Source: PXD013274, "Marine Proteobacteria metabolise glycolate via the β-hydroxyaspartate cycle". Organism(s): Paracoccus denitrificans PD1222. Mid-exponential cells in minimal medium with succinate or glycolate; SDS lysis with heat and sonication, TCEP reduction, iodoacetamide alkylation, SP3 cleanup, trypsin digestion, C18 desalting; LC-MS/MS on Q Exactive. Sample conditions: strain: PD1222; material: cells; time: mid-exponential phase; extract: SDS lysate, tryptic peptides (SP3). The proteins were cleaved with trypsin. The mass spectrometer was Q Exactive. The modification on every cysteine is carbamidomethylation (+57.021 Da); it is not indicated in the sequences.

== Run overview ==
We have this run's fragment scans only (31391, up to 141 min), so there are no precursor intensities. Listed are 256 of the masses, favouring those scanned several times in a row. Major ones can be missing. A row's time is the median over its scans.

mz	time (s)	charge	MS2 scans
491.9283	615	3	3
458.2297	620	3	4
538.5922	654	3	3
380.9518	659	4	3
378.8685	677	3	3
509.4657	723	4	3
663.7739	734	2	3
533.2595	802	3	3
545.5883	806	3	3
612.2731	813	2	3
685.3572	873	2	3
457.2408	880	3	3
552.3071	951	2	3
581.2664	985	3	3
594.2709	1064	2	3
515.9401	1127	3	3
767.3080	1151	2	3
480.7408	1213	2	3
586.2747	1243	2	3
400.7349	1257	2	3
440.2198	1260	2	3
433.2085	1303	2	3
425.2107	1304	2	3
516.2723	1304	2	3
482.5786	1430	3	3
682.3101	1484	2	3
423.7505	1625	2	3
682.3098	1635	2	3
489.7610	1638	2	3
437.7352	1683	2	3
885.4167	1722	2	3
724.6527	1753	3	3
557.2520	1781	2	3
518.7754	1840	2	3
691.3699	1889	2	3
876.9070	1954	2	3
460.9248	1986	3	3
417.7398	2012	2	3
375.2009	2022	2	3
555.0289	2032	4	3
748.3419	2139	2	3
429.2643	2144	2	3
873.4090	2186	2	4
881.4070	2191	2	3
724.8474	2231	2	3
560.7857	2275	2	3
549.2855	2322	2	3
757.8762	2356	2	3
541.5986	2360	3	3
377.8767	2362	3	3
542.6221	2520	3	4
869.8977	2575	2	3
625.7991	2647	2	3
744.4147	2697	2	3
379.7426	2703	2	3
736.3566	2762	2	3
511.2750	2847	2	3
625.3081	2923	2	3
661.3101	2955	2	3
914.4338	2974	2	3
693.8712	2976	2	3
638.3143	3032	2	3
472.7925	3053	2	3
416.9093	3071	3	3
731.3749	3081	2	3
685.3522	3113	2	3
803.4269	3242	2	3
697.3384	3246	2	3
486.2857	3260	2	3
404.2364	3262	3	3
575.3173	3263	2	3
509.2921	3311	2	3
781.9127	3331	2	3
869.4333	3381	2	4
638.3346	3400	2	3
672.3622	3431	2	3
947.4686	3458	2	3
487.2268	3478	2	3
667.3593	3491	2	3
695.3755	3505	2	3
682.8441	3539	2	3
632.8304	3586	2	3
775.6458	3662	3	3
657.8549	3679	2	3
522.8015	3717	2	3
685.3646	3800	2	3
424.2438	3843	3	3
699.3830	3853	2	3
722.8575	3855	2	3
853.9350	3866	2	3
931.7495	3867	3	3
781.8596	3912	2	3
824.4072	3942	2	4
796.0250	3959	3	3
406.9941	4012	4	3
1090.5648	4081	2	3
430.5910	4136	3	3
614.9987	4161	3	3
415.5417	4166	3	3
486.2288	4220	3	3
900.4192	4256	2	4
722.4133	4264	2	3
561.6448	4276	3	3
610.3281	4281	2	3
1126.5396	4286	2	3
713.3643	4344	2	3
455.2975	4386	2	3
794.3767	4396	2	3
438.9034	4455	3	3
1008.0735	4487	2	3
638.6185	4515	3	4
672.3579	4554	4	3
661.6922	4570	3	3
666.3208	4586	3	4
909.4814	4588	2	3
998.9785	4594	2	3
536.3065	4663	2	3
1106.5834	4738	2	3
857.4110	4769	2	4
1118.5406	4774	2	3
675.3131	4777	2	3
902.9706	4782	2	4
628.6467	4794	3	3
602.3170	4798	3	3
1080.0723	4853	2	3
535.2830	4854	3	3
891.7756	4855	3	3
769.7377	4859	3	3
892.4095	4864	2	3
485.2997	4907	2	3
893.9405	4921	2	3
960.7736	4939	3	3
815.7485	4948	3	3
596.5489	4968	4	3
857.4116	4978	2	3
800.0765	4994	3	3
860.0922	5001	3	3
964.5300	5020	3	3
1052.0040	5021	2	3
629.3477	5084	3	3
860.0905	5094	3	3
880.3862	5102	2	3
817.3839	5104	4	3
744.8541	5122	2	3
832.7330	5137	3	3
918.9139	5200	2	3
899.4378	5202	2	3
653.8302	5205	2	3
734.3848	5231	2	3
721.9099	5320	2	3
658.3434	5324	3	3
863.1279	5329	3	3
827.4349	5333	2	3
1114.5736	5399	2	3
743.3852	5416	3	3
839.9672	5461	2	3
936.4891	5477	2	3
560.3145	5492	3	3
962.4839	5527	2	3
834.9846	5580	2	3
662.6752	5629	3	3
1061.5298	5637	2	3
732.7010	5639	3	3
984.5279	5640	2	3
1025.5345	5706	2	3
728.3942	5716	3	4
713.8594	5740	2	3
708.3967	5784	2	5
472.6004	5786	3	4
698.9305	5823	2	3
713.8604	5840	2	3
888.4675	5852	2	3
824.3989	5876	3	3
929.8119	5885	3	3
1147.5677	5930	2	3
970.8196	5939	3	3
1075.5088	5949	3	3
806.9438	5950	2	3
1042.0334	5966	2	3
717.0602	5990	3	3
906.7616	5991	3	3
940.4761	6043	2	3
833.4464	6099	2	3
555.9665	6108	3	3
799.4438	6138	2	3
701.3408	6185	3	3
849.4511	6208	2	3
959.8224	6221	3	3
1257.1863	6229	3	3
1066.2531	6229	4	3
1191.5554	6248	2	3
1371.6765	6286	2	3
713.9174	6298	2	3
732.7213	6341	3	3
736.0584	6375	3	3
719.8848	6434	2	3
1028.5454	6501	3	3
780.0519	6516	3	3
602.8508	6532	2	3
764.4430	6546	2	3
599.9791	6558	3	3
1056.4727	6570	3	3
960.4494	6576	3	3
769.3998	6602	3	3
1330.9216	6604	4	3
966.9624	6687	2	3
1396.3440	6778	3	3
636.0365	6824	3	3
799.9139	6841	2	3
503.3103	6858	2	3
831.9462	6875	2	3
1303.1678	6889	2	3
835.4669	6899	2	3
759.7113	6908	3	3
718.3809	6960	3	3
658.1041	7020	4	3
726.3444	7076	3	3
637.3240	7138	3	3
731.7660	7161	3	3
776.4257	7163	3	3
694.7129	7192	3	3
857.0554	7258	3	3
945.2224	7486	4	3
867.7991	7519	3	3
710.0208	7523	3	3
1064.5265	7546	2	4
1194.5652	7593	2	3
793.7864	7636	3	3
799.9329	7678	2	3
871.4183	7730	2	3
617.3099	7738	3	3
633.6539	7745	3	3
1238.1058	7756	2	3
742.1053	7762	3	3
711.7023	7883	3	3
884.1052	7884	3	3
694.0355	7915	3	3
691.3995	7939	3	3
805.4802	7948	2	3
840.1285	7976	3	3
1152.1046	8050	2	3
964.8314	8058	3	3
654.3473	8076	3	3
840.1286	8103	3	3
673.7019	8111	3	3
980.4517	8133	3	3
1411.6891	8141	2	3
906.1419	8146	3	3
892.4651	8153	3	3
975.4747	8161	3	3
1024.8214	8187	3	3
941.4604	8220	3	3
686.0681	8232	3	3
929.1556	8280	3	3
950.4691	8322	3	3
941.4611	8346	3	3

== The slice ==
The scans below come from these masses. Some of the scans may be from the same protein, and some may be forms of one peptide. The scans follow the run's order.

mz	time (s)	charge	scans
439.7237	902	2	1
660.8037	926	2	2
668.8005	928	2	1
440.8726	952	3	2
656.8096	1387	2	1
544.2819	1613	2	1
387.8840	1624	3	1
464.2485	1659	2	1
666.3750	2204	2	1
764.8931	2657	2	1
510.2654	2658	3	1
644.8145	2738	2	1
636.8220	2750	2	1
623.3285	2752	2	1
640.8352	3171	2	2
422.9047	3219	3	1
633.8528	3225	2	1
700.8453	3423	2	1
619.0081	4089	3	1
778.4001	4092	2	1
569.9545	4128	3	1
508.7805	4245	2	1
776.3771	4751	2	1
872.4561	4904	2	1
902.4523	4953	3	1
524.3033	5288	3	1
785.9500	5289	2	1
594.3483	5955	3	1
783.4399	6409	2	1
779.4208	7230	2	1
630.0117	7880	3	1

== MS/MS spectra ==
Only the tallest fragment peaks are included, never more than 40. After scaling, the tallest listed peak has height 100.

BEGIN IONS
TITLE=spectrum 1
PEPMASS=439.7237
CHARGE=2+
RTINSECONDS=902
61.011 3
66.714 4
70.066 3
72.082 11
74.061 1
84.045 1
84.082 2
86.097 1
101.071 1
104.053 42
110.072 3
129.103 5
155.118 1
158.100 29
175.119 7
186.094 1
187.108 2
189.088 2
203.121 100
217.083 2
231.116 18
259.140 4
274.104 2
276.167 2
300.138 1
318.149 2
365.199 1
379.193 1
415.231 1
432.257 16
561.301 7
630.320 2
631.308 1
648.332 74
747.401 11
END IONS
Fragment annotation:
| m/z | ion |
|---|---|
| 72.082 | imm(V) |
| 74.061 | imm(T) |
| 84.045 | imm(E-H2O) |
| 104.053 | imm(M) |
| 175.119 | y1 |
| 187.108 | int. VS |
| 189.088 | int. SE-CO |
| 203.121 | a2 |
| 217.083 | int. SE |
| 231.116 | b2 |
| 259.140 | y2-NH3 |
| 274.104 | int. SEG |
| 276.167 | y2 |
| 300.138 | b3-H2O |
| 318.149 | b3 |
| 365.199 | y7-H2O++ |
| 415.231 | y4-NH3 |
| 432.257 | y4 |
| 561.301 | y5 |
| 630.320 | y6-H2O |
| 631.308 | y6-NH3 |
| 648.332 | y6 |
| 747.401 | y7 |
Candidates, best first:
#1 MVSEGVTR	secure
Source protein: Precorrin-8X methylmutase (Pden_2534, A1B527)

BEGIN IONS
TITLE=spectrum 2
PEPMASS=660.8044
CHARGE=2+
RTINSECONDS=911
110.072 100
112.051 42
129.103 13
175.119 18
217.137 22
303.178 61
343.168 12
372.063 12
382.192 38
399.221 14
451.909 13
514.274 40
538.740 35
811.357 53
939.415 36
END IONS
Fragment annotation:
| m/z | ion |
|---|---|
| 110.072 | imm(H) |
| 175.119 | y1 |
| 217.137 | a2 |
| 303.178 | y3 |
| 382.192 | b3 |
| 538.740 | y9++ |
| 811.357 | y7 |
| 939.415 | y8 |
Candidates, best first:
#1 MLHQYETDGAR	secure
Source protein: Precorrin-8X methylmutase (Pden_2534, A1B527)

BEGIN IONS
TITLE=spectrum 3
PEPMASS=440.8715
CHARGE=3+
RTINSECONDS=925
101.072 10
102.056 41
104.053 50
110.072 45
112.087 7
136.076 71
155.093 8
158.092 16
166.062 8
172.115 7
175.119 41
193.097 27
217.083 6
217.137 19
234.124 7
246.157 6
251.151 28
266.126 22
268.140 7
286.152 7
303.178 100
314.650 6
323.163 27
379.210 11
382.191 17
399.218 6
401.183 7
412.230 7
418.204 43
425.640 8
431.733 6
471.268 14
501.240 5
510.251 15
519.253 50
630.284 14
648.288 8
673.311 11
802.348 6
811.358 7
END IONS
Same neutral mass as scan 2, in a different charge state and at about the same time. Recurring here: that scan's b3, y1, y3 and y7.
Fragment annotation:
| m/z | ion |
|---|---|
| 101.072 | imm(Q) |
| 102.056 | imm(E) |
| 104.053 | imm(M) |
| 110.072 | imm(H) |
| 112.087 | imm(R-NH3) |
| 136.076 | imm(Y) |
| 158.092 | y1-NH3 |
| 175.119 | y1 |
| 217.083 | int. TD |
| 217.137 | a2 |
| 246.157 | y2 |
| 251.151 | int. LH |
| 266.126 | int. HQ |
| 286.152 | y3-NH3 |
| 303.178 | y3 |
| 379.210 | int. LHQ |
| 382.191 | b3 |
| 401.183 | y4-NH3 |
| 418.204 | y4 |
| 501.240 | y5-H2O |
| 510.251 | b4 |
| 519.253 | y5 |
| 630.284 | y6-H2O |
| 648.288 | y6 |
| 673.311 | b5 |
| 802.348 | b6 |
| 811.358 | y7 |
Candidates, best first:
#1 MLHQYETDGAR	secure
Source protein: Precorrin-8X methylmutase (Pden_2534, A1B527)

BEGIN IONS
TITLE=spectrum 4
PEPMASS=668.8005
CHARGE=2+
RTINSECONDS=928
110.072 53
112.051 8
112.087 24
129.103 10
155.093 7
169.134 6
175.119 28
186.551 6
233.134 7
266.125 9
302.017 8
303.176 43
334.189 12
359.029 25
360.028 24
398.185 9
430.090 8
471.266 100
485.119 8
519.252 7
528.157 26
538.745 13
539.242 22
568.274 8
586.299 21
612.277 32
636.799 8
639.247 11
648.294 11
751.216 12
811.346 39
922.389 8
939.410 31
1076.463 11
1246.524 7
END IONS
Against scan 2, the neutral mass is about 15.99 Da heavier. Recurring here: scan 2's y1, y3, y7, y8 and y9++. Moved by the same mass: scan 2's b3 to 398.185.
Fragment annotation:
| m/z | ion |
|---|---|
| 110.072 | imm(H) |
| 112.087 | imm(R-NH3) |
| 175.119 | y1 |
| 233.134 | a2 |
| 303.176 | y3 |
| 334.189 | b3-CH4SO |
| 398.185 | b3 |
| 519.252 | y5 |
| 538.745 | y9++ |
| 636.799 | parent-CH4SO++ |
| 648.294 | y6 |
| 811.346 | y7 |
| 922.389 | y8-NH3 |
| 939.410 | y8 |
| 1076.463 | y9 |
Candidates, best first:
#1 M(+15.99)LHQYETDGAR	secure
Source protein: Precorrin-8X methylmutase (Pden_2534, A1B527)

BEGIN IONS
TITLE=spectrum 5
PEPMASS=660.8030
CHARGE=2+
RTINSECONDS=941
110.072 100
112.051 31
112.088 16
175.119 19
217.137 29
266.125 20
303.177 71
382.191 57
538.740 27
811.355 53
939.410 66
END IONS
Same neutral mass as scan 3, at another charge and at about the same time. The peaks in common include that scan's b3, y1, y3 and y7.
Fragment annotation:
| m/z | ion |
|---|---|
| 110.072 | imm(H) |
| 112.088 | imm(R-NH3) |
| 175.119 | y1 |
| 217.137 | a2 |
| 266.125 | int. HQ |
| 303.177 | y3 |
| 382.191 | b3 |
| 538.740 | y9++ |
| 811.355 | y7 |
| 939.410 | y8 |
Candidates, best first:
#1 MLHQYETDGAR	secure
Source protein: Precorrin-8X methylmutase (Pden_2534, A1B527)

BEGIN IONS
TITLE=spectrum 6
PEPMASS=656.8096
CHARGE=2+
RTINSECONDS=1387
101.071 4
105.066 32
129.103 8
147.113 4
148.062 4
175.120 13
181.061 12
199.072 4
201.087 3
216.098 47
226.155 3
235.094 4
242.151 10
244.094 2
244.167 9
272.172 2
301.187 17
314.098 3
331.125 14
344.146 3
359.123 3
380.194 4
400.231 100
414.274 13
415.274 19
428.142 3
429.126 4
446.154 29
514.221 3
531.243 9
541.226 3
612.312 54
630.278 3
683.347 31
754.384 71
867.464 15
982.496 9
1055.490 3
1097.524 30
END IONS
Fragment annotation:
| m/z | ion |
|---|---|
| 101.071 | imm(Q) |
| 175.120 | y1 |
| 199.072 | b2-NH3 |
| 216.098 | b2 |
| 244.094 | int. QD |
| 314.098 | b3-NH3 |
| 331.125 | b3 |
| 344.146 | int. DDI |
| 400.231 | y3 |
| 428.142 | b4-H2O |
| 429.126 | b4-NH3 |
| 446.154 | b4 |
| 541.226 | b5-H2O |
| 612.312 | y5 |
| 630.278 | b6 |
| 683.347 | y6 |
| 754.384 | y7 |
| 867.464 | y8 |
| 982.496 | y9 |
| 1097.524 | y10 |
Candidates, best first:
#1 SQDDIAAPDPQR	secure
Source protein: Condensin subunit ScpB (Pden_1866, A1B369)

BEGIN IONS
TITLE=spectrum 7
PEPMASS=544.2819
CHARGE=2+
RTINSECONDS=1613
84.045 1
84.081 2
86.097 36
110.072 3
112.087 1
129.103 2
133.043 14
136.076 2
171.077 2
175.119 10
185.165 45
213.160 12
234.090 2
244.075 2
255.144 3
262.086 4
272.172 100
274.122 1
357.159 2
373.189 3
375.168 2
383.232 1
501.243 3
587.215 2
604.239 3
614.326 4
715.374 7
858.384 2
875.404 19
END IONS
Fragment annotation:
| m/z | ion |
|---|---|
| 86.097 | imm(L/I) |
| 112.087 | imm(R-NH3) |
| 133.043 | imm(C(cam)) |
| 175.119 | y1 |
| 185.165 | a2 |
| 213.160 | b2 |
| 234.090 | int. CT-CO |
| 244.075 | int. CT-H2O |
| 255.144 | y2-NH3 |
| 262.086 | int. CT |
| 272.172 | y2 |
| 274.122 | int. IC |
| 357.159 | int. ICT-H2O |
| 373.189 | b3 |
| 375.168 | int. ICT |
| 501.243 | y4 |
| 614.326 | y5 |
| 715.374 | y6 |
| 858.384 | y7-NH3 |
| 875.404 | y7 |
Candidates, best first:
#1 VICTLNDPR	secure
Source protein: Precorrin-8X methylmutase (Pden_2534, A1B527)

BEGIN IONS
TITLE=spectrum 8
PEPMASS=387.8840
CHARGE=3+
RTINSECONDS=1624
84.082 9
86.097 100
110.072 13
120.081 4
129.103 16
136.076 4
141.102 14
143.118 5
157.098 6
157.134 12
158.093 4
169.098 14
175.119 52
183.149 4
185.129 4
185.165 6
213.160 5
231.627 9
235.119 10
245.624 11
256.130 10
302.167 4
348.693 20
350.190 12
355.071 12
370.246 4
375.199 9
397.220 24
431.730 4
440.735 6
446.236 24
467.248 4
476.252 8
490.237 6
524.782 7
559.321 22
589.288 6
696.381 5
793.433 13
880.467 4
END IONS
Fragment annotation:
| m/z | ion |
|---|---|
| 86.097 | imm(L/I) |
| 110.072 | imm(H) |
| 141.102 | int. PA-CO |
| 157.134 | int. LA-CO |
| 158.093 | y1-NH3 |
| 169.098 | int. PA |
| 175.119 | y1 |
| 183.149 | a2 |
| 185.129 | int. LA |
| 235.119 | int. PH |
| 256.130 | int. PAS |
| 302.167 | b6++ |
| 348.693 | y6++ |
| 350.190 | y10+++ |
| 375.199 | y3 |
| 397.220 | y7++ |
| 431.730 | y8-H2O++ |
| 440.735 | y8++ |
| 446.236 | y4 |
| 467.248 | y9-H2O++ |
| 476.252 | y9++ |
| 524.782 | y10++ |
| 559.321 | y5 |
| 696.381 | y6 |
| 793.433 | y7 |
| 880.467 | y8 |
Candidates, best first:
#1 LPASPHLAAER	secure
Source protein: ATP-dependent dethiobiotin synthetase BioD (bioD, A1B658)

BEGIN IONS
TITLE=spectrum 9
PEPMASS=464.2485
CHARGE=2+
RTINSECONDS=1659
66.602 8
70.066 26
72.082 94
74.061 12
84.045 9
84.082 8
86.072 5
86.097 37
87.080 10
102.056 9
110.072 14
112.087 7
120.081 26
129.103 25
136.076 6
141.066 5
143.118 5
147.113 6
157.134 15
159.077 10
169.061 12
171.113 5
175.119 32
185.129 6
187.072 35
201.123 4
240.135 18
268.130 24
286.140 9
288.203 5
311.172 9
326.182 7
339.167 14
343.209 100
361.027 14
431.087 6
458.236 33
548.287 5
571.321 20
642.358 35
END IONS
Fragment annotation:
| m/z | ion |
|---|---|
| 70.066 | imm(P) |
| 72.082 | imm(V) |
| 84.045 | imm(E-H2O) |
| 86.097 | imm(L/I) |
| 102.056 | a1 |
| 112.087 | imm(R-NH3) |
| 143.118 | int. VA-CO |
| 157.134 | int. AI-CO |
| 159.077 | a2 |
| 169.061 | b2-H2O |
| 171.113 | int. VA |
| 175.119 | y1 |
| 185.129 | int. AI |
| 187.072 | b2 |
| 268.130 | b3-H2O |
| 286.140 | b3 |
| 326.182 | y3-NH3 |
| 339.167 | b4-H2O |
| 343.209 | y3 |
| 458.236 | y4 |
| 571.321 | y5 |
| 642.358 | y6 |
Candidates, best first:
#1 EGVAIDPAR	secure
Source protein: ATP-dependent dethiobiotin synthetase BioD (bioD, A1B658)

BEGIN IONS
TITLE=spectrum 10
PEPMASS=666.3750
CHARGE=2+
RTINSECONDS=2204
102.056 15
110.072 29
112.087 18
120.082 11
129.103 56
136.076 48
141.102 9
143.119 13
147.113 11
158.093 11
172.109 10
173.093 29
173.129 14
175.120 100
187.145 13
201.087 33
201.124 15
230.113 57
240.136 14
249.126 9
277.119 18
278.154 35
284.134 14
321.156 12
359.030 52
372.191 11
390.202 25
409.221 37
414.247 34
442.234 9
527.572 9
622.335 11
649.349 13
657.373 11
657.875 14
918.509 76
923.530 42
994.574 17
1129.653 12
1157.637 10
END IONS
Fragment annotation:
| m/z | ion |
|---|---|
| 102.056 | imm(E) |
| 112.087 | imm(R-NH3) |
| 136.076 | imm(Y) |
| 158.093 | y1-NH3 |
| 173.093 | int. AE-CO |
| 173.129 | a2 |
| 175.120 | y1 |
| 201.087 | int. AE |
| 201.124 | b2 |
| 240.136 | b3-H2O |
| 321.156 | y2-NH3 |
| 409.221 | y3 |
| 414.247 | b4 |
| 657.373 | parent-H2O++ |
| 657.875 | parent-H2O++ isotope |
| 918.509 | y8 |
| 923.530 | b9 |
| 994.574 | b10 |
| 1157.637 | b11 |
Candidates, best first:
#1 LSGRPVLAEAYR	probable
Source protein: ATP-dependent dethiobiotin synthetase BioD (bioD, A1B658)

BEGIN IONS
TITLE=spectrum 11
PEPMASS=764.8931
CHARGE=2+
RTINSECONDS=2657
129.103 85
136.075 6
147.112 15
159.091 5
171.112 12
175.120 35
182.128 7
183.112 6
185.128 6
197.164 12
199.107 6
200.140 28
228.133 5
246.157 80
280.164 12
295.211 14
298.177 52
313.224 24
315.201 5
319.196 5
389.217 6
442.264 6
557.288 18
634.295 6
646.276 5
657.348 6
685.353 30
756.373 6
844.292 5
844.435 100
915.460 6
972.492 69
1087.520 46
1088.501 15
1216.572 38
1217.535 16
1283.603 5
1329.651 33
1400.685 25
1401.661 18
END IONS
Fragment annotation:
| m/z | ion |
|---|---|
| 175.120 | y1 |
| 182.128 | b2-H2O |
| 183.112 | b2-NH3 |
| 185.128 | int. AL |
| 200.140 | b2 |
| 246.157 | y2 |
| 295.211 | b3-H2O |
| 313.224 | b3 |
| 442.264 | b4 |
| 557.288 | b5 |
| 634.295 | y5 |
| 685.353 | b7 |
| 756.373 | parent-NH3++ |
| 844.435 | y7 |
| 915.460 | y8 |
| 972.492 | y9 |
| 1087.520 | y10 |
| 1216.572 | y11 |
| 1329.651 | y12 |
| 1400.685 | y13 |
Candidates, best first:
#1 KALEDGAPILCDAR	secure
Source protein: Precorrin-8X methylmutase (Pden_2534, A1B527)

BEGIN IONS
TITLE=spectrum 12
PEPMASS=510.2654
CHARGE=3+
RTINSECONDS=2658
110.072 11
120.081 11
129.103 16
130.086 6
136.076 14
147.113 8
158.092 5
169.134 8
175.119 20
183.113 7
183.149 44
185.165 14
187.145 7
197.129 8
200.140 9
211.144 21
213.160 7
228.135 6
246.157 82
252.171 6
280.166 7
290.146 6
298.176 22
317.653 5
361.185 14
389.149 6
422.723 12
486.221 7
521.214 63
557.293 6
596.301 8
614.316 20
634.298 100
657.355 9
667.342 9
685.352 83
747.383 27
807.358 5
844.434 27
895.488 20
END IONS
Same neutral mass as scan 11, in a different charge state and at about the same time. Recurring here: that scan's b2, b5, b7, y1, y2, y5 and y7.
Fragment annotation:
| m/z | ion |
|---|---|
| 158.092 | y1-NH3 |
| 175.119 | y1 |
| 183.113 | b2-NH3 |
| 183.149 | int. PI-CO |
| 200.140 | b2 |
| 211.144 | int. PI |
| 246.157 | y2 |
| 317.653 | y5++ |
| 361.185 | y3 |
| 389.149 | int. LCD |
| 422.723 | y7++ |
| 521.214 | y4 |
| 557.293 | b5 |
| 596.301 | b6-H2O |
| 614.316 | b6 |
| 634.298 | y5 |
| 657.355 | a7 |
| 667.342 | b7-H2O |
| 685.352 | b7 |
| 747.383 | y6 |
| 844.434 | y7 |
| 895.488 | b9 |
Candidates, best first:
#1 KALEDGAPILCDAR	secure
Source protein: Precorrin-8X methylmutase (Pden_2534, A1B527)

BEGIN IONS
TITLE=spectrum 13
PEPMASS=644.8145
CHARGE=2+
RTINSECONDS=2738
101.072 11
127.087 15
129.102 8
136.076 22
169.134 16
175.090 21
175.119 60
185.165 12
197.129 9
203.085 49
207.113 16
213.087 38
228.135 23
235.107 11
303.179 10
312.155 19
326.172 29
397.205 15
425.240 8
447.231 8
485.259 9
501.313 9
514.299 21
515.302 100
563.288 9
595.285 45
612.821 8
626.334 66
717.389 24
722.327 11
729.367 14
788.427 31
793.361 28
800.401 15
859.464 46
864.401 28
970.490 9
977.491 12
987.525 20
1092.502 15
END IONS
Fragment annotation:
| m/z | ion |
|---|---|
| 101.072 | imm(Q) |
| 169.134 | a2 |
| 175.119 | y1 |
| 197.129 | b2 |
| 312.155 | b3 |
| 326.172 | int. PDL |
| 425.240 | b4 |
| 447.231 | y4 |
| 563.288 | y11-CH4SO++ |
| 595.285 | y11++ |
| 612.821 | parent-CH4SO++ |
| 722.327 | y6 |
| 729.367 | y7-CH4SO |
| 793.361 | y7 |
| 800.401 | y8-CH4SO |
| 864.401 | y8 |
| 977.491 | y9 |
| 1092.502 | y10 |
Candidates, best first:
#1 VPDLAAQM(+15.99)GNTR	probable
Source protein: Precorrin-8X methylmutase (Pden_2534, A1B527)
Likely interfering peptide: AMVQAASEVVAGR [z=2] - b2 203.085, y3 303.179, y5 501.313, y7 717.389, y8 788.427, y9 859.464, y10 987.525

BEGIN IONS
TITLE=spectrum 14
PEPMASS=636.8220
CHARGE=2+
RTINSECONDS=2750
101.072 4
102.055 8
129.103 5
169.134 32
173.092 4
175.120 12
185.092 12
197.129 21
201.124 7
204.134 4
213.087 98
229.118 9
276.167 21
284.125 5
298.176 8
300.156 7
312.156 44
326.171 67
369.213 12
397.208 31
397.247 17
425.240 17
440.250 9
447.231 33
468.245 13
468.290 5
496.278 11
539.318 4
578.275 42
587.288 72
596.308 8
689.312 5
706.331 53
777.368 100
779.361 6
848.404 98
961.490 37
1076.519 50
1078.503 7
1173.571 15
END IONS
Against scan 13, this peptide measures about 15.98 Da lighter. The peaks in common include scan 13's b2, b3, b4, y1 and y4. Moved by the same mass: scan 13's y6 to 706.331, y7 to 777.368, y8 to 848.404, y9 to 961.490, y10 to 1076.519.
Fragment annotation:
| m/z | ion |
|---|---|
| 101.072 | imm(Q) |
| 169.134 | a2 |
| 175.120 | y1 |
| 185.092 | int. PD-CO |
| 197.129 | b2 |
| 201.124 | int. DL-CO |
| 213.087 | int. PD |
| 229.118 | int. DL |
| 276.167 | y2 |
| 300.156 | int. DLA |
| 312.156 | b3 |
| 326.171 | int. PDL |
| 397.208 | int. PDLA |
| 397.247 | a4 |
| 425.240 | b4 |
| 447.231 | y4 |
| 468.245 | int. PDLAA |
| 496.278 | b5 |
| 578.275 | y5 |
| 587.288 | y11++ |
| 596.308 | int. PDLAAQ |
| 706.331 | y6 |
| 777.368 | y7 |
| 848.404 | y8 |
| 961.490 | y9 |
| 1076.519 | y10 |
| 1173.571 | y11 |
Candidates, best first:
#1 VPDLAAQMGNTR	secure
Source protein: Precorrin-8X methylmutase (Pden_2534, A1B527)

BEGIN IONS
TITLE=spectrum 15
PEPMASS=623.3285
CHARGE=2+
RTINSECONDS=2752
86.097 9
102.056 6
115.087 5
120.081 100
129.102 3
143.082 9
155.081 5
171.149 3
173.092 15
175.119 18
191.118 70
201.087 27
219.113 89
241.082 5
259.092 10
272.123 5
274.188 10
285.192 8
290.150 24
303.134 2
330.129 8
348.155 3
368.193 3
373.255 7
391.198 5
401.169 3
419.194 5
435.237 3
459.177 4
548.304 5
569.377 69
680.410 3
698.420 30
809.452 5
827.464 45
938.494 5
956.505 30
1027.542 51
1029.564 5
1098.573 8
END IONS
Fragment annotation:
| m/z | ion |
|---|---|
| 102.056 | imm(E) |
| 115.087 | int. AA-CO |
| 120.081 | imm(F) |
| 143.082 | int. AA |
| 173.092 | int. AE-CO |
| 175.119 | y1 |
| 191.118 | a2 |
| 201.087 | int. AE |
| 219.113 | b2 |
| 241.082 | int. EE-H2O |
| 259.092 | int. EE |
| 272.123 | int. AAE |
| 274.188 | y2 |
| 285.192 | y5++ |
| 290.150 | b3 |
| 330.129 | int. AEE |
| 373.255 | y3 |
| 391.198 | a4 |
| 401.169 | int. AAEE |
| 419.194 | b4 |
| 569.377 | y5 |
| 680.410 | y6-H2O |
| 698.420 | y6 |
| 809.452 | y7-H2O |
| 827.464 | y7 |
| 938.494 | y8-H2O |
| 956.505 | y8 |
| 1027.542 | y9 |
| 1098.573 | y10 |
Candidates, best first:
#1 FAAEEEPVVVR	secure
Source protein: Precorrin-8X methylmutase (Pden_2534, A1B527)

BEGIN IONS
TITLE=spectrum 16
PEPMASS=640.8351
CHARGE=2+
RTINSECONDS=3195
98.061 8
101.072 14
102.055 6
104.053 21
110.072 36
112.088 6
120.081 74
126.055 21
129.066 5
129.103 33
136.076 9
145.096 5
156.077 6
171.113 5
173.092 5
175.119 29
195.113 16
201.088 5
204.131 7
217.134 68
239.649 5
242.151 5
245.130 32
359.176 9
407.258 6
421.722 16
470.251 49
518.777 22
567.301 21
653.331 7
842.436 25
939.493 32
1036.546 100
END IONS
Fragment annotation:
| m/z | ion |
|---|---|
| 101.072 | imm(Q) |
| 102.055 | imm(E) |
| 112.088 | imm(R-NH3) |
| 120.081 | imm(F) |
| 173.092 | int. AE-CO |
| 175.119 | y1 |
| 195.113 | int. PP |
| 201.088 | int. AE |
| 217.134 | a2 |
| 245.130 | b2 |
| 421.722 | y7++ |
| 470.251 | y8++ |
| 518.777 | y9++ |
| 567.301 | y10++ |
| 842.436 | y7 |
| 939.493 | y8 |
| 1036.546 | y9 |
Candidates, best first:
#1 FPPPPLAEQER	secure
Source protein: Condensin subunit ScpB (Pden_1866, A1B369)

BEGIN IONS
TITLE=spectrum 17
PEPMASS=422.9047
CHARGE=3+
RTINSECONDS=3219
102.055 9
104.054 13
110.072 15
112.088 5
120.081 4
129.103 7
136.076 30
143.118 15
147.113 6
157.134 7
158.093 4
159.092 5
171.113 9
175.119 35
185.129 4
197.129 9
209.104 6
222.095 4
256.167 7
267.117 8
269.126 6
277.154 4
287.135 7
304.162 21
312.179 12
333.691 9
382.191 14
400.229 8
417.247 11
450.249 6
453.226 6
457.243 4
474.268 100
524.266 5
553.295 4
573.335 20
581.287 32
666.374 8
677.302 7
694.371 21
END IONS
Fragment annotation:
| m/z | ion |
|---|---|
| 102.055 | imm(E) |
| 104.054 | imm(M) |
| 110.072 | imm(H) |
| 112.088 | imm(R-NH3) |
| 143.118 | int. GL-CO |
| 158.093 | y1-NH3 |
| 171.113 | int. GL |
| 175.119 | y1 |
| 209.104 | int. HA |
| 287.135 | y2-NH3 |
| 304.162 | y2 |
| 382.191 | b3 |
| 417.247 | y3 |
| 453.226 | b4 |
| 457.243 | y4-NH3 |
| 474.268 | y4 |
| 524.266 | b5 |
| 553.295 | a6 |
| 573.335 | y5 |
| 581.287 | b6 |
| 666.374 | a7 |
| 694.371 | b7 |
Candidates, best first:
#1 MIHAAGLVGLER	secure
Source protein: Precorrin-8X methylmutase (Pden_2534, A1B527)

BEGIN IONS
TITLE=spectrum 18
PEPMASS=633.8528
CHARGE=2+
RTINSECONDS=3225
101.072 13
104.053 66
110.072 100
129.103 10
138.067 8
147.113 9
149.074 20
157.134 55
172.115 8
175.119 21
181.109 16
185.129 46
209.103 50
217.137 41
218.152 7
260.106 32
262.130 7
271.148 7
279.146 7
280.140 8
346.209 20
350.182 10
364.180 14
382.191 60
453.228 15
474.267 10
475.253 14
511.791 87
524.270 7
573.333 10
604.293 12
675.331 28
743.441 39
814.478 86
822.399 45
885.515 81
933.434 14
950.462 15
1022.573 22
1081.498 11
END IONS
The same neutral mass as scan 17, at another charge and at about the same time. Shared peaks include scan 17's b3, b4, b5, y1, y4 and y5.
Fragment annotation:
| m/z | ion |
|---|---|
| 104.053 | imm(M) |
| 110.072 | imm(H) |
| 175.119 | y1 |
| 181.109 | int. HA-CO |
| 209.103 | int. HA |
| 217.137 | a2 |
| 280.140 | int. HAA |
| 364.180 | b3-H2O |
| 382.191 | b3 |
| 453.228 | b4 |
| 474.267 | y4 |
| 511.791 | y10++ |
| 524.270 | b5 |
| 573.333 | y5 |
| 743.441 | y7 |
| 814.478 | y8 |
| 885.515 | y9 |
| 1022.573 | y10 |
Candidates, best first:
#1 MIHAAGLVGLER	secure
Source protein: Precorrin-8X methylmutase (Pden_2534, A1B527)
Likely interfering peptide: ALMQFAEEGAAK [z=2] - y1 147.113, b2 185.129, y2 218.152, y4 346.209, y5 475.253, y6 604.293, y7 675.331, y8 822.399, y9 950.462, y10 1081.498

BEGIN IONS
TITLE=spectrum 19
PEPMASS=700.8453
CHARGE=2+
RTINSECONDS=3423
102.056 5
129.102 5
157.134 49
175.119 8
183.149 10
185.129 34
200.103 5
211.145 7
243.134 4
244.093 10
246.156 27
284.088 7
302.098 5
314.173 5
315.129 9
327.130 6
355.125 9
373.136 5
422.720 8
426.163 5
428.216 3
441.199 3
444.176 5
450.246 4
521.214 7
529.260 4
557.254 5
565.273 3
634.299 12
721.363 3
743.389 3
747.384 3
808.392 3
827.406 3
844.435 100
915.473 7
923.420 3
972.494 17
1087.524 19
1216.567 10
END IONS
Compared with scan 11, the neutral mass is about 128.10 Da lighter. The peaks in common include that scan's y1, y2, y5, y7, y8, y9, y10 and y11. Moved by the same mass: that scan's b3 to 185.129 (b2 here), b4 to 314.173 (b3 here), b7 to 557.254 (b6 here).
Fragment annotation:
| m/z | ion |
|---|---|
| 102.056 | imm(E) |
| 157.134 | a2 |
| 175.119 | y1 |
| 183.149 | int. PI-CO |
| 185.129 | b2 |
| 211.145 | int. PI |
| 243.134 | int. LE |
| 244.093 | int. DGA |
| 246.156 | y2 |
| 284.088 | int. EDG-H2O |
| 302.098 | int. EDG |
| 314.173 | b3 |
| 373.136 | int. EDGA |
| 422.720 | y7++ |
| 521.214 | y4 |
| 529.260 | a6 |
| 557.254 | b6 |
| 634.299 | y5 |
| 747.384 | y6 |
| 827.406 | y7-NH3 |
| 844.435 | y7 |
| 915.473 | y8 |
| 972.494 | y9 |
| 1087.524 | y10 |
| 1216.567 | y11 |
Candidates, best first:
#1 ALEDGAPILCDAR	secure
Source protein: Precorrin-8X methylmutase (Pden_2534, A1B527)
Likely interfering peptide: LRMNIDASSSTDSGVDFGAR [z=3] - y4 450.246, y5 565.273, y7 721.363, b6 743.389, y8 808.392, y9 923.420

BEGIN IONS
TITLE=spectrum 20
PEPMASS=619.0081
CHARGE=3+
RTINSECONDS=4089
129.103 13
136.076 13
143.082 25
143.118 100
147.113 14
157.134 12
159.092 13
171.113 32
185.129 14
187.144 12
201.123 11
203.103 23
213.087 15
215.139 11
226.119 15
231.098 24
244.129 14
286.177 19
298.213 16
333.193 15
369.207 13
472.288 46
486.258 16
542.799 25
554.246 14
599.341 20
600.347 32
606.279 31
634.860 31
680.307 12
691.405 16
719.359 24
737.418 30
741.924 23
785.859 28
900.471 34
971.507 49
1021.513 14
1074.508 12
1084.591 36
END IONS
Fragment annotation:
| m/z | ion |
|---|---|
| 136.076 | imm(Y) |
| 143.082 | b2 |
| 157.134 | int. LA-CO |
| 185.129 | int. LA |
| 187.144 | int. TL-CO |
| 201.123 | int. VT |
| 203.103 | int. TE-CO |
| 213.087 | int. TE-H2O |
| 215.139 | int. TL |
| 226.119 | b3-H2O |
| 231.098 | int. TE |
| 244.129 | b3 |
| 286.177 | int. TLA |
| 298.213 | int. LAI |
| 369.207 | y6++ |
| 472.288 | y4 |
| 486.258 | y8++ |
| 542.799 | y9++ |
| 599.341 | y10++ |
| 600.347 | y5 |
| 634.860 | y11++ |
| 691.405 | y12++ |
| 741.924 | y13++ |
| 900.471 | y7 |
| 971.507 | y8 |
| 1084.591 | y9 |
Candidates, best first:
#1 AATETLAIIAYHQPVTR	secure
Source protein: Condensin subunit ScpB (Pden_1866, A1B369)

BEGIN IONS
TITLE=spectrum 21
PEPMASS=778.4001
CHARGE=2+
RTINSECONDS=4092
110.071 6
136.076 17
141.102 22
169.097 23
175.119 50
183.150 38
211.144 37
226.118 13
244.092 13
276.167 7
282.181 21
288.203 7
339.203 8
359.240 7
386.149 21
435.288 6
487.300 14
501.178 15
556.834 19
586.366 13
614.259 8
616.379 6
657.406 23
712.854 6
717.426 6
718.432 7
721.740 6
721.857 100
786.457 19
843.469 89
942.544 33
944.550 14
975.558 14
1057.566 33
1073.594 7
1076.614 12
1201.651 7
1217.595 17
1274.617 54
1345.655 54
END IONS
Fragment annotation:
| m/z | ion |
|---|---|
| 141.102 | int. PA-CO |
| 169.097 | int. PA |
| 175.119 | y1 |
| 183.150 | a2 |
| 211.144 | b2 |
| 226.118 | int. PAG |
| 282.181 | b3 |
| 288.203 | y2 |
| 339.203 | b4 |
| 359.240 | y3 |
| 386.149 | int. PAGC |
| 487.300 | y4 |
| 501.178 | int. PAGCD |
| 586.366 | y5 |
| 614.259 | b6 |
| 657.406 | y6 |
| 712.854 | y14-H2O++ |
| 721.857 | y14++ |
| 843.469 | y8 |
| 942.544 | y9 |
| 1057.566 | y10 |
| 1217.595 | y11 |
| 1274.617 | y12 |
| 1345.655 | y13 |
Candidates, best first:
#1 LPAGCDVGEAVQALR	secure
Source protein: Condensin subunit ScpB (Pden_1866, A1B369)

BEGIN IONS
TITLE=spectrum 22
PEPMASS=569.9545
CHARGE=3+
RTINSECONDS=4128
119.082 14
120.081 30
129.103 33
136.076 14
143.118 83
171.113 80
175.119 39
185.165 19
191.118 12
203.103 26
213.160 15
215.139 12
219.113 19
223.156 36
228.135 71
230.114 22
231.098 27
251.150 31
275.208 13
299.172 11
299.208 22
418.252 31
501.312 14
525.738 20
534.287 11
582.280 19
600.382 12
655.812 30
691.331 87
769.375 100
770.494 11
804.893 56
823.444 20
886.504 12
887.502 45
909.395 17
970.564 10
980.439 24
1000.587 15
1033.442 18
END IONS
Fragment annotation:
| m/z | ion |
|---|---|
| 120.081 | imm(F) |
| 143.118 | a2 |
| 171.113 | b2 |
| 175.119 | y1 |
| 191.118 | int. AF-CO |
| 219.113 | int. AF |
| 228.135 | b3 |
| 299.172 | int. AGVA |
| 418.252 | y3 |
| 525.738 | y9++ |
| 582.280 | y10++ |
| 655.812 | y11++ |
| 691.331 | y12++ |
| 769.375 | y14++ |
| 804.893 | y15++ |
| 1033.442 | y9-NH3 |
Candidates, best first:
#1 VAGVAFIGEEMADSRR	secure
Source protein: ATP-dependent dethiobiotin synthetase BioD (bioD, A1B658)
Likely interfering peptide: VAAEGLVGVAVR [z=2] - y5 501.312, y6 600.382, y8 770.494, y10 970.564

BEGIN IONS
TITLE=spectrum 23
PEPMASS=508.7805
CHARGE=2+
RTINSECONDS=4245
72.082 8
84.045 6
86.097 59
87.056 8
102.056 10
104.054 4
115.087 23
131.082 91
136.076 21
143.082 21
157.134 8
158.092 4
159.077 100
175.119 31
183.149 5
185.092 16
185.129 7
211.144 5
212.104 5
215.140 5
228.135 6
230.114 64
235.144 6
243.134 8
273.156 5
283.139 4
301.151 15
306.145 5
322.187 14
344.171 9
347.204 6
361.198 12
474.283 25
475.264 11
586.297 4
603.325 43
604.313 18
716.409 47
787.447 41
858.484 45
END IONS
Fragment annotation:
| m/z | ion |
|---|---|
| 84.045 | imm(E-H2O) |
| 86.097 | imm(L/I) |
| 102.056 | imm(E) |
| 115.087 | int. AA-CO |
| 131.082 | a2 |
| 143.082 | int. AA |
| 157.134 | int. AL-CO |
| 158.092 | y1-NH3 |
| 159.077 | b2 |
| 175.119 | y1 |
| 185.129 | int. AL |
| 212.104 | b3-H2O |
| 215.140 | int. LE-CO |
| 230.114 | b3 |
| 243.134 | int. LE |
| 273.156 | a4 |
| 283.139 | b4-H2O |
| 301.151 | b4 |
| 344.171 | y2-NH3 |
| 361.198 | y2 |
| 474.283 | y3 |
| 586.297 | y4-NH3 |
| 603.325 | y4 |
| 716.409 | y5 |
| 787.447 | y6 |
| 858.484 | y7 |
Candidates, best first:
#1 SAAALELWR	secure
Source protein: Precorrin-8X methylmutase (Pden_2534, A1B527)

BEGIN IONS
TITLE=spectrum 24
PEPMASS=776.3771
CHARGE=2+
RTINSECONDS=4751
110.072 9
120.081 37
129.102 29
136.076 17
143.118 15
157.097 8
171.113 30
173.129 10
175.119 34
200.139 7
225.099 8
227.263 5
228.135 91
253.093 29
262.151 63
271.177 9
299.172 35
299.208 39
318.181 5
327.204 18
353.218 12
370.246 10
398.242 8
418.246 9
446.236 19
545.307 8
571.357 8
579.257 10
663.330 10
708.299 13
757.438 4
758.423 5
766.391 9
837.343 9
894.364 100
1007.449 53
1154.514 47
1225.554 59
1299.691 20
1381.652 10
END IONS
Compared with scan 22, the neutral mass is about 156.10 Da lighter. The peaks in common include that scan's b2, b3 and y1. Moved by the same mass: that scan's y3 to 262.151 (y2 here).
Fragment annotation:
| m/z | ion |
|---|---|
| 120.081 | imm(F) |
| 129.102 | int. GV-CO |
| 143.118 | a2 |
| 157.097 | int. GV |
| 171.113 | b2 |
| 175.119 | y1 |
| 200.139 | a3 |
| 228.135 | b3 |
| 262.151 | y2 |
| 299.172 | int. AGVA |
| 299.208 | a4 |
| 318.181 | int. VAF |
| 327.204 | b4 |
| 370.246 | a5 |
| 398.242 | b5 |
| 545.307 | b6 |
| 579.257 | y5 |
| 708.299 | y6 |
| 837.343 | y7 |
| 894.364 | y8 |
| 1007.449 | y9 |
| 1154.514 | y10 |
| 1225.554 | y11 |
| 1381.652 | y13 |
Candidates, best first:
#1 VAGVAFIGEEMADSR	secure
Source protein: ATP-dependent dethiobiotin synthetase BioD (bioD, A1B658)

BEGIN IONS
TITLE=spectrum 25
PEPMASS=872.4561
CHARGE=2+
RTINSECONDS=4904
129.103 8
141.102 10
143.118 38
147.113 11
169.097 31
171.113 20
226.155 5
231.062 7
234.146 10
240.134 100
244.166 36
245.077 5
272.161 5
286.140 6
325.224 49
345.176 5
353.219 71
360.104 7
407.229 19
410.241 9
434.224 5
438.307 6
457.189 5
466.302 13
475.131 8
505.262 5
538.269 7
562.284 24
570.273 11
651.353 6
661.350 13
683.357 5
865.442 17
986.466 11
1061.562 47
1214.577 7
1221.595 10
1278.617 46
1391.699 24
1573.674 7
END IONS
Fragment annotation:
| m/z | ion |
|---|---|
| 129.103 | y1-H2O |
| 141.102 | a2 |
| 143.118 | int. IG-CO |
| 147.113 | y1 |
| 169.097 | b2 |
| 171.113 | int. IG |
| 234.146 | y2 |
| 240.134 | b3 |
| 325.224 | a4 |
| 345.176 | y3-H2O |
| 353.219 | b4 |
| 434.224 | y4 |
| 438.307 | a5 |
| 466.302 | b5 |
| 505.262 | y5 |
| 562.284 | y6 |
| 661.350 | y7 |
| 683.357 | b7 |
| 865.442 | y9 |
| 1061.562 | y11 |
| 1221.595 | y12 |
| 1278.617 | y13 |
| 1391.699 | y14 |
Candidates, best first:
#1 PAAIIGCPVGFVGAAESK	secure
Source protein: Precorrin-8X methylmutase (Pden_2534, A1B527)

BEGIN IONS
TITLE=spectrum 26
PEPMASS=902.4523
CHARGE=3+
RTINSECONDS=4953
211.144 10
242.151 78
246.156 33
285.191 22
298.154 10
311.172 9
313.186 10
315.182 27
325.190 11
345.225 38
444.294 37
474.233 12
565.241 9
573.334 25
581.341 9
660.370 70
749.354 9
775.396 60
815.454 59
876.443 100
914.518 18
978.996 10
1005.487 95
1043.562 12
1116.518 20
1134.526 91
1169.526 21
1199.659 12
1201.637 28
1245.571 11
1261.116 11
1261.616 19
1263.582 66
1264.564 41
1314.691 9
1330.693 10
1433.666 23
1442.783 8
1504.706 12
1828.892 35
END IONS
Fragment annotation:
| m/z | ion |
|---|---|
| 242.151 | b3 |
| 246.156 | y2 |
| 285.191 | a4 |
| 313.186 | b4 |
| 315.182 | int. WK |
| 325.190 | int. PVQ |
| 345.225 | y3 |
| 444.294 | y4 |
| 573.334 | y5 |
| 660.370 | y6 |
| 749.354 | b7 |
| 775.396 | y7 |
| 876.443 | y8 |
| 978.996 | y18++ |
| 1005.487 | y9 |
| 1116.518 | y10-H2O |
| 1134.526 | y10 |
| 1201.637 | b11 |
| 1245.571 | y11-H2O |
| 1261.116 | y23++ |
| 1261.616 | y23++ isotope |
| 1263.582 | y11 |
| 1433.666 | y13 |
| 1442.783 | b14 |
| 1504.706 | y14 |
| 1828.892 | y17 |
Candidates, best first:
#1 ALGASYWKPVQAGLEEETDSEVVAR	secure
Source protein: ATP-dependent dethiobiotin synthetase BioD (bioD, A1B658)

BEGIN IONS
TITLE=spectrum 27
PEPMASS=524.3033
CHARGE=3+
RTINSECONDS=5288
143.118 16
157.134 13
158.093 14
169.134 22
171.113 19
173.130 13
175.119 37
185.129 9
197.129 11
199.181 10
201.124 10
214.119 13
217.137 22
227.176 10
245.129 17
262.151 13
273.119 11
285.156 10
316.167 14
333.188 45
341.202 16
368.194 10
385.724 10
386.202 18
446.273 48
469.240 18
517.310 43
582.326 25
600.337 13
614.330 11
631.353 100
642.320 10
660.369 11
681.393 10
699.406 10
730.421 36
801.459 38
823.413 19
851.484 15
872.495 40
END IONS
Fragment annotation:
| m/z | ion |
|---|---|
| 143.118 | a2 |
| 157.134 | int. AI-CO |
| 158.093 | y1-NH3 |
| 171.113 | b2 |
| 173.130 | int. TV-CO |
| 175.119 | y1 |
| 185.129 | int. AI |
| 201.124 | int. TV |
| 214.119 | int. VN |
| 262.151 | y2 |
| 273.119 | int. GGSA |
| 285.156 | int. AVN |
| 333.188 | y3 |
| 368.194 | b5-H2O |
| 386.202 | b5 |
| 446.273 | y4 |
| 517.310 | y5 |
| 582.326 | b7-H2O |
| 600.337 | b7 |
| 614.330 | y6-NH3 |
| 631.353 | y6 |
| 681.393 | b8-H2O |
| 699.406 | b8 |
| 730.421 | y7 |
| 801.459 | y8 |
| 872.495 | y9 |
Candidates, best first:
#1 LGGSAITVAAVNALASR	secure
Source protein: Precorrin-8X methylmutase (Pden_2534, A1B527)

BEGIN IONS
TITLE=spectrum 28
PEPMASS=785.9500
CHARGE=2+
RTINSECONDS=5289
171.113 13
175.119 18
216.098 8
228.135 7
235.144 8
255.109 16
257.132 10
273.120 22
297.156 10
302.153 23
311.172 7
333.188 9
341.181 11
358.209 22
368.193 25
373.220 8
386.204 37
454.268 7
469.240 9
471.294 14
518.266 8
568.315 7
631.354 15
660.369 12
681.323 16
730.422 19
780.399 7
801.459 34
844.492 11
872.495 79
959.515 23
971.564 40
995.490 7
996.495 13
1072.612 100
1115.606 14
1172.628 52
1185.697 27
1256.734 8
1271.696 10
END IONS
The same neutral mass as scan 27, in a different charge state and at about the same time. Recurring here: that scan's b2, b5, y1, y3, y6, y7, y8 and y9.
Fragment annotation:
| m/z | ion |
|---|---|
| 171.113 | b2 |
| 175.119 | y1 |
| 216.098 | int. GSA |
| 228.135 | b3 |
| 273.120 | int. GGSA |
| 297.156 | b4-H2O |
| 333.188 | y3 |
| 358.209 | a5 |
| 368.193 | b5-H2O |
| 386.204 | b5 |
| 631.354 | y6 |
| 730.422 | y7 |
| 801.459 | y8 |
| 872.495 | y9 |
| 971.564 | y10 |
| 1072.612 | y11 |
| 1185.697 | y12 |
| 1256.734 | y13 |
Candidates, best first:
#1 LGGSAITVAAVNALASR	secure
Source protein: Precorrin-8X methylmutase (Pden_2534, A1B527)

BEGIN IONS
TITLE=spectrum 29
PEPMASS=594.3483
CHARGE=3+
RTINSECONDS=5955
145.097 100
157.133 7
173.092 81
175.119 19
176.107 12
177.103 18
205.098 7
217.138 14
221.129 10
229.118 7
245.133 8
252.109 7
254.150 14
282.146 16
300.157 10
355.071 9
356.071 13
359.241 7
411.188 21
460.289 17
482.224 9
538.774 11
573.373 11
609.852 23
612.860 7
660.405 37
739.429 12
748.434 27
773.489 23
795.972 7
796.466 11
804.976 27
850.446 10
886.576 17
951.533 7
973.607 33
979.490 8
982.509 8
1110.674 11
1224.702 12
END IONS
Fragment annotation:
| m/z | ion |
|---|---|
| 145.097 | a2 |
| 173.092 | b2 |
| 175.119 | y1 |
| 252.109 | int. NH |
| 359.241 | y3 |
| 460.289 | y4 |
| 573.373 | y5 |
| 612.860 | y11++ |
| 660.405 | y6 |
| 739.429 | y14-H2O++ |
| 748.434 | y14++ |
| 773.489 | y7 |
| 795.972 | y15-H2O++ |
| 796.466 | y15-NH3++ |
| 804.976 | y15++ |
| 886.576 | y8 |
| 973.607 | y9 |
| 1110.674 | y10 |
| 1224.702 | y11 |
Candidates, best first:
#1 TALGTINHSLLSLTALR	secure
Source protein: ATP-dependent dethiobiotin synthetase BioD (bioD, A1B658)

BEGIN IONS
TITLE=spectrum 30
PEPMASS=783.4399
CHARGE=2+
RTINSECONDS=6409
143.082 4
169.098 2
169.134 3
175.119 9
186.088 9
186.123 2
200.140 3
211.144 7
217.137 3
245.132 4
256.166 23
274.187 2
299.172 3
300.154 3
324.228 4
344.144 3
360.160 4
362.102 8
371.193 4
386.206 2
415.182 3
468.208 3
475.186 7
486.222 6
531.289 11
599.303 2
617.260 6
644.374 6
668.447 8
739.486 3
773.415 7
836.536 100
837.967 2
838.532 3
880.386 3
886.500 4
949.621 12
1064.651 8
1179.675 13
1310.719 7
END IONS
Fragment annotation:
| m/z | ion |
|---|---|
| 143.082 | b2 |
| 169.098 | int. PA |
| 175.119 | y1 |
| 211.144 | int. LP |
| 217.137 | int. LM-CO |
| 245.132 | int. LM |
| 256.166 | b3 |
| 274.187 | y2 |
| 344.144 | int. DDL |
| 360.160 | int. LMD |
| 362.102 | int. MDD |
| 475.186 | int. LMDD |
| 617.260 | b6 |
| 668.447 | y6 |
| 739.486 | y7 |
| 836.536 | y8 |
| 949.621 | y9 |
| 1064.651 | y10 |
| 1179.675 | y11 |
| 1310.719 | y12 |
Candidates, best first:
#1 AALMDDLPAPALIVR	secure
Source protein: Precorrin-8X methylmutase (Pden_2534, A1B527)

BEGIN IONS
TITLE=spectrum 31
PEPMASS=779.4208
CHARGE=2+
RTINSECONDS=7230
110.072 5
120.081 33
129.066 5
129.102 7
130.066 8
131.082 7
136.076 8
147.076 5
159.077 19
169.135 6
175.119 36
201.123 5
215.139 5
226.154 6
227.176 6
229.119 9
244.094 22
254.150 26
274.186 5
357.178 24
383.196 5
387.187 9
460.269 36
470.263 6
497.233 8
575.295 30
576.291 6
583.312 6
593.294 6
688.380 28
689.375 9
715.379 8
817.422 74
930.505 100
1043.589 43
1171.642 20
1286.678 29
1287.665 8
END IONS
Fragment annotation:
| m/z | ion |
|---|---|
| 131.082 | a2 |
| 159.077 | b2 |
| 175.119 | y1 |
| 201.123 | int. LD-CO |
| 215.139 | int. TL |
| 227.176 | int. LI |
| 229.119 | int. LD |
| 244.094 | int. DQ |
| 254.150 | b3-H2O |
| 274.186 | y2 |
| 357.178 | int. LDQ |
| 387.187 | b4 |
| 460.269 | y3 |
| 470.263 | int. LDQL |
| 497.233 | b5-H2O |
| 575.295 | y4 |
| 688.380 | y5 |
| 817.422 | y6 |
| 930.505 | y7 |
| 1043.589 | y8 |
| 1171.642 | y9 |
| 1286.678 | y10 |
Candidates, best first:
#1 GTLDQLIELDWVR	secure
Source protein: Condensin subunit ScpB (Pden_1866, A1B369)

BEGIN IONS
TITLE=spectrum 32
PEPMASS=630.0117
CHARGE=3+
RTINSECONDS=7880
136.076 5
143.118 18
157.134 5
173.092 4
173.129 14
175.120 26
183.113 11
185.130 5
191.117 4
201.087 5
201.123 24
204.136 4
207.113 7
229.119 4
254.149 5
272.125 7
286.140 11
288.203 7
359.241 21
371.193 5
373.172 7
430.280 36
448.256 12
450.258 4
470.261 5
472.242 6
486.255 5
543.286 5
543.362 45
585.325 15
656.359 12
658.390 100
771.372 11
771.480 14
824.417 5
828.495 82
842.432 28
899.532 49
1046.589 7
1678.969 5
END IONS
Fragment annotation:
| m/z | ion |
|---|---|
| 157.134 | int. AL-CO |
| 173.092 | int. TA |
| 173.129 | a2 |
| 175.120 | y1 |
| 183.113 | b2-H2O |
| 185.130 | int. AL |
| 201.087 | int. AE |
| 201.123 | b2 |
| 229.119 | int. ID |
| 254.149 | b3-H2O |
| 272.125 | int. AEA |
| 286.140 | int. GID |
| 288.203 | y2 |
| 359.241 | y3 |
| 371.193 | int. ALAD |
| 373.172 | int. TAEA |
| 430.280 | y4 |
| 472.242 | b5 |
| 543.362 | y5 |
| 585.325 | b6 |
| 656.359 | b7 |
| 658.390 | y6 |
| 771.480 | y7 |
| 824.417 | b9-H2O |
| 828.495 | y8 |
| 842.432 | b9 |
| 899.532 | y9 |
| 1046.589 | y10 |
Candidates, best first:
#1 VTAEALADAFAGIDLAAIR	secure
Source protein: ATP-dependent dethiobiotin synthetase BioD (bioD, A1B658)

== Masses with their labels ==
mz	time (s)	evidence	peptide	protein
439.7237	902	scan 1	MVSEGVTR	Precorrin-8X methylmutase (A1B527)
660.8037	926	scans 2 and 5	MLHQYETDGAR	Precorrin-8X methylmutase (A1B527)
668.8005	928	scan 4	M(+15.99)LHQYETDGAR	Precorrin-8X methylmutase (A1B527)
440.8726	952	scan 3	MLHQYETDGAR	Precorrin-8X methylmutase (A1B527)
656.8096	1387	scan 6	SQDDIAAPDPQR	Condensin subunit ScpB (A1B369)
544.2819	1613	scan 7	VICTLNDPR	Precorrin-8X methylmutase (A1B527)
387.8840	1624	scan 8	LPASPHLAAER	bioD
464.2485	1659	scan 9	EGVAIDPAR	bioD
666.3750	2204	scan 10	LSGRPVLAEAYR	bioD
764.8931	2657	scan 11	KALEDGAPILCDAR	Precorrin-8X methylmutase (A1B527)
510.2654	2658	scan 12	KALEDGAPILCDAR	Precorrin-8X methylmutase (A1B527)
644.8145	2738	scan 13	VPDLAAQM(+15.99)GNTR	Precorrin-8X methylmutase (A1B527)
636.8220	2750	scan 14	VPDLAAQMGNTR	Precorrin-8X methylmutase (A1B527)
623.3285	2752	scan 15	FAAEEEPVVVR	Precorrin-8X methylmutase (A1B527)
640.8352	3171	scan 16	FPPPPLAEQER	Condensin subunit ScpB (A1B369)
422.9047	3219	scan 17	MIHAAGLVGLER	Precorrin-8X methylmutase (A1B527)
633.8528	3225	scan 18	MIHAAGLVGLER	Precorrin-8X methylmutase (A1B527)
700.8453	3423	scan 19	ALEDGAPILCDAR	Precorrin-8X methylmutase (A1B527)
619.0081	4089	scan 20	AATETLAIIAYHQPVTR	Condensin subunit ScpB (A1B369)
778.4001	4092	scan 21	LPAGCDVGEAVQALR	Condensin subunit ScpB (A1B369)
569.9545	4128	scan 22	VAGVAFIGEEMADSRR	bioD
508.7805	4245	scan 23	SAAALELWR	Precorrin-8X methylmutase (A1B527)
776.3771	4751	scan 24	VAGVAFIGEEMADSR	bioD
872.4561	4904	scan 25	PAAIIGCPVGFVGAAESK	Precorrin-8X methylmutase (A1B527)
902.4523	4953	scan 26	ALGASYWKPVQAGLEEETDSEVVAR	bioD
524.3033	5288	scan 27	LGGSAITVAAVNALASR	Precorrin-8X methylmutase (A1B527)
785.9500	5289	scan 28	LGGSAITVAAVNALASR	Precorrin-8X methylmutase (A1B527)
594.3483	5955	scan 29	TALGTINHSLLSLTALR	bioD
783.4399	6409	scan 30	AALMDDLPAPALIVR	Precorrin-8X methylmutase (A1B527)
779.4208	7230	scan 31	GTLDQLIELDWVR	Condensin subunit ScpB (A1B369)
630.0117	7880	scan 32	VTAEALADAFAGIDLAAIR	bioD

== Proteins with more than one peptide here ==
- Scans 1, 2, 3, 4, 5, 7, 11, 12, 13, 14, 15, 17, 18, 19, 23, 25, 27, 28 and 30: 12 peptides of Precorrin-8X methylmutase (Pden_2534, A1B527). These scans cover residues 1-11, 29-51, 65-86, 95-124, 156-188 and 191-207 of its 209 residues.
- Scans 6, 16, 20, 21 and 31: 5 peptides of Condensin subunit ScpB (Pden_1866, A1B369). These scans cover residues 2-24, 46-60, 102-118 and 132-144 of its 221 residues.
- Scans 8, 9, 10, 22, 24, 26, 29 and 32: 8 peptides of ATP-dependent dethiobiotin synthetase BioD (bioD, A1B658). These scans cover residues 22-58, 61-80, 124-140, 146-161 and 181-199 of its 202 residues.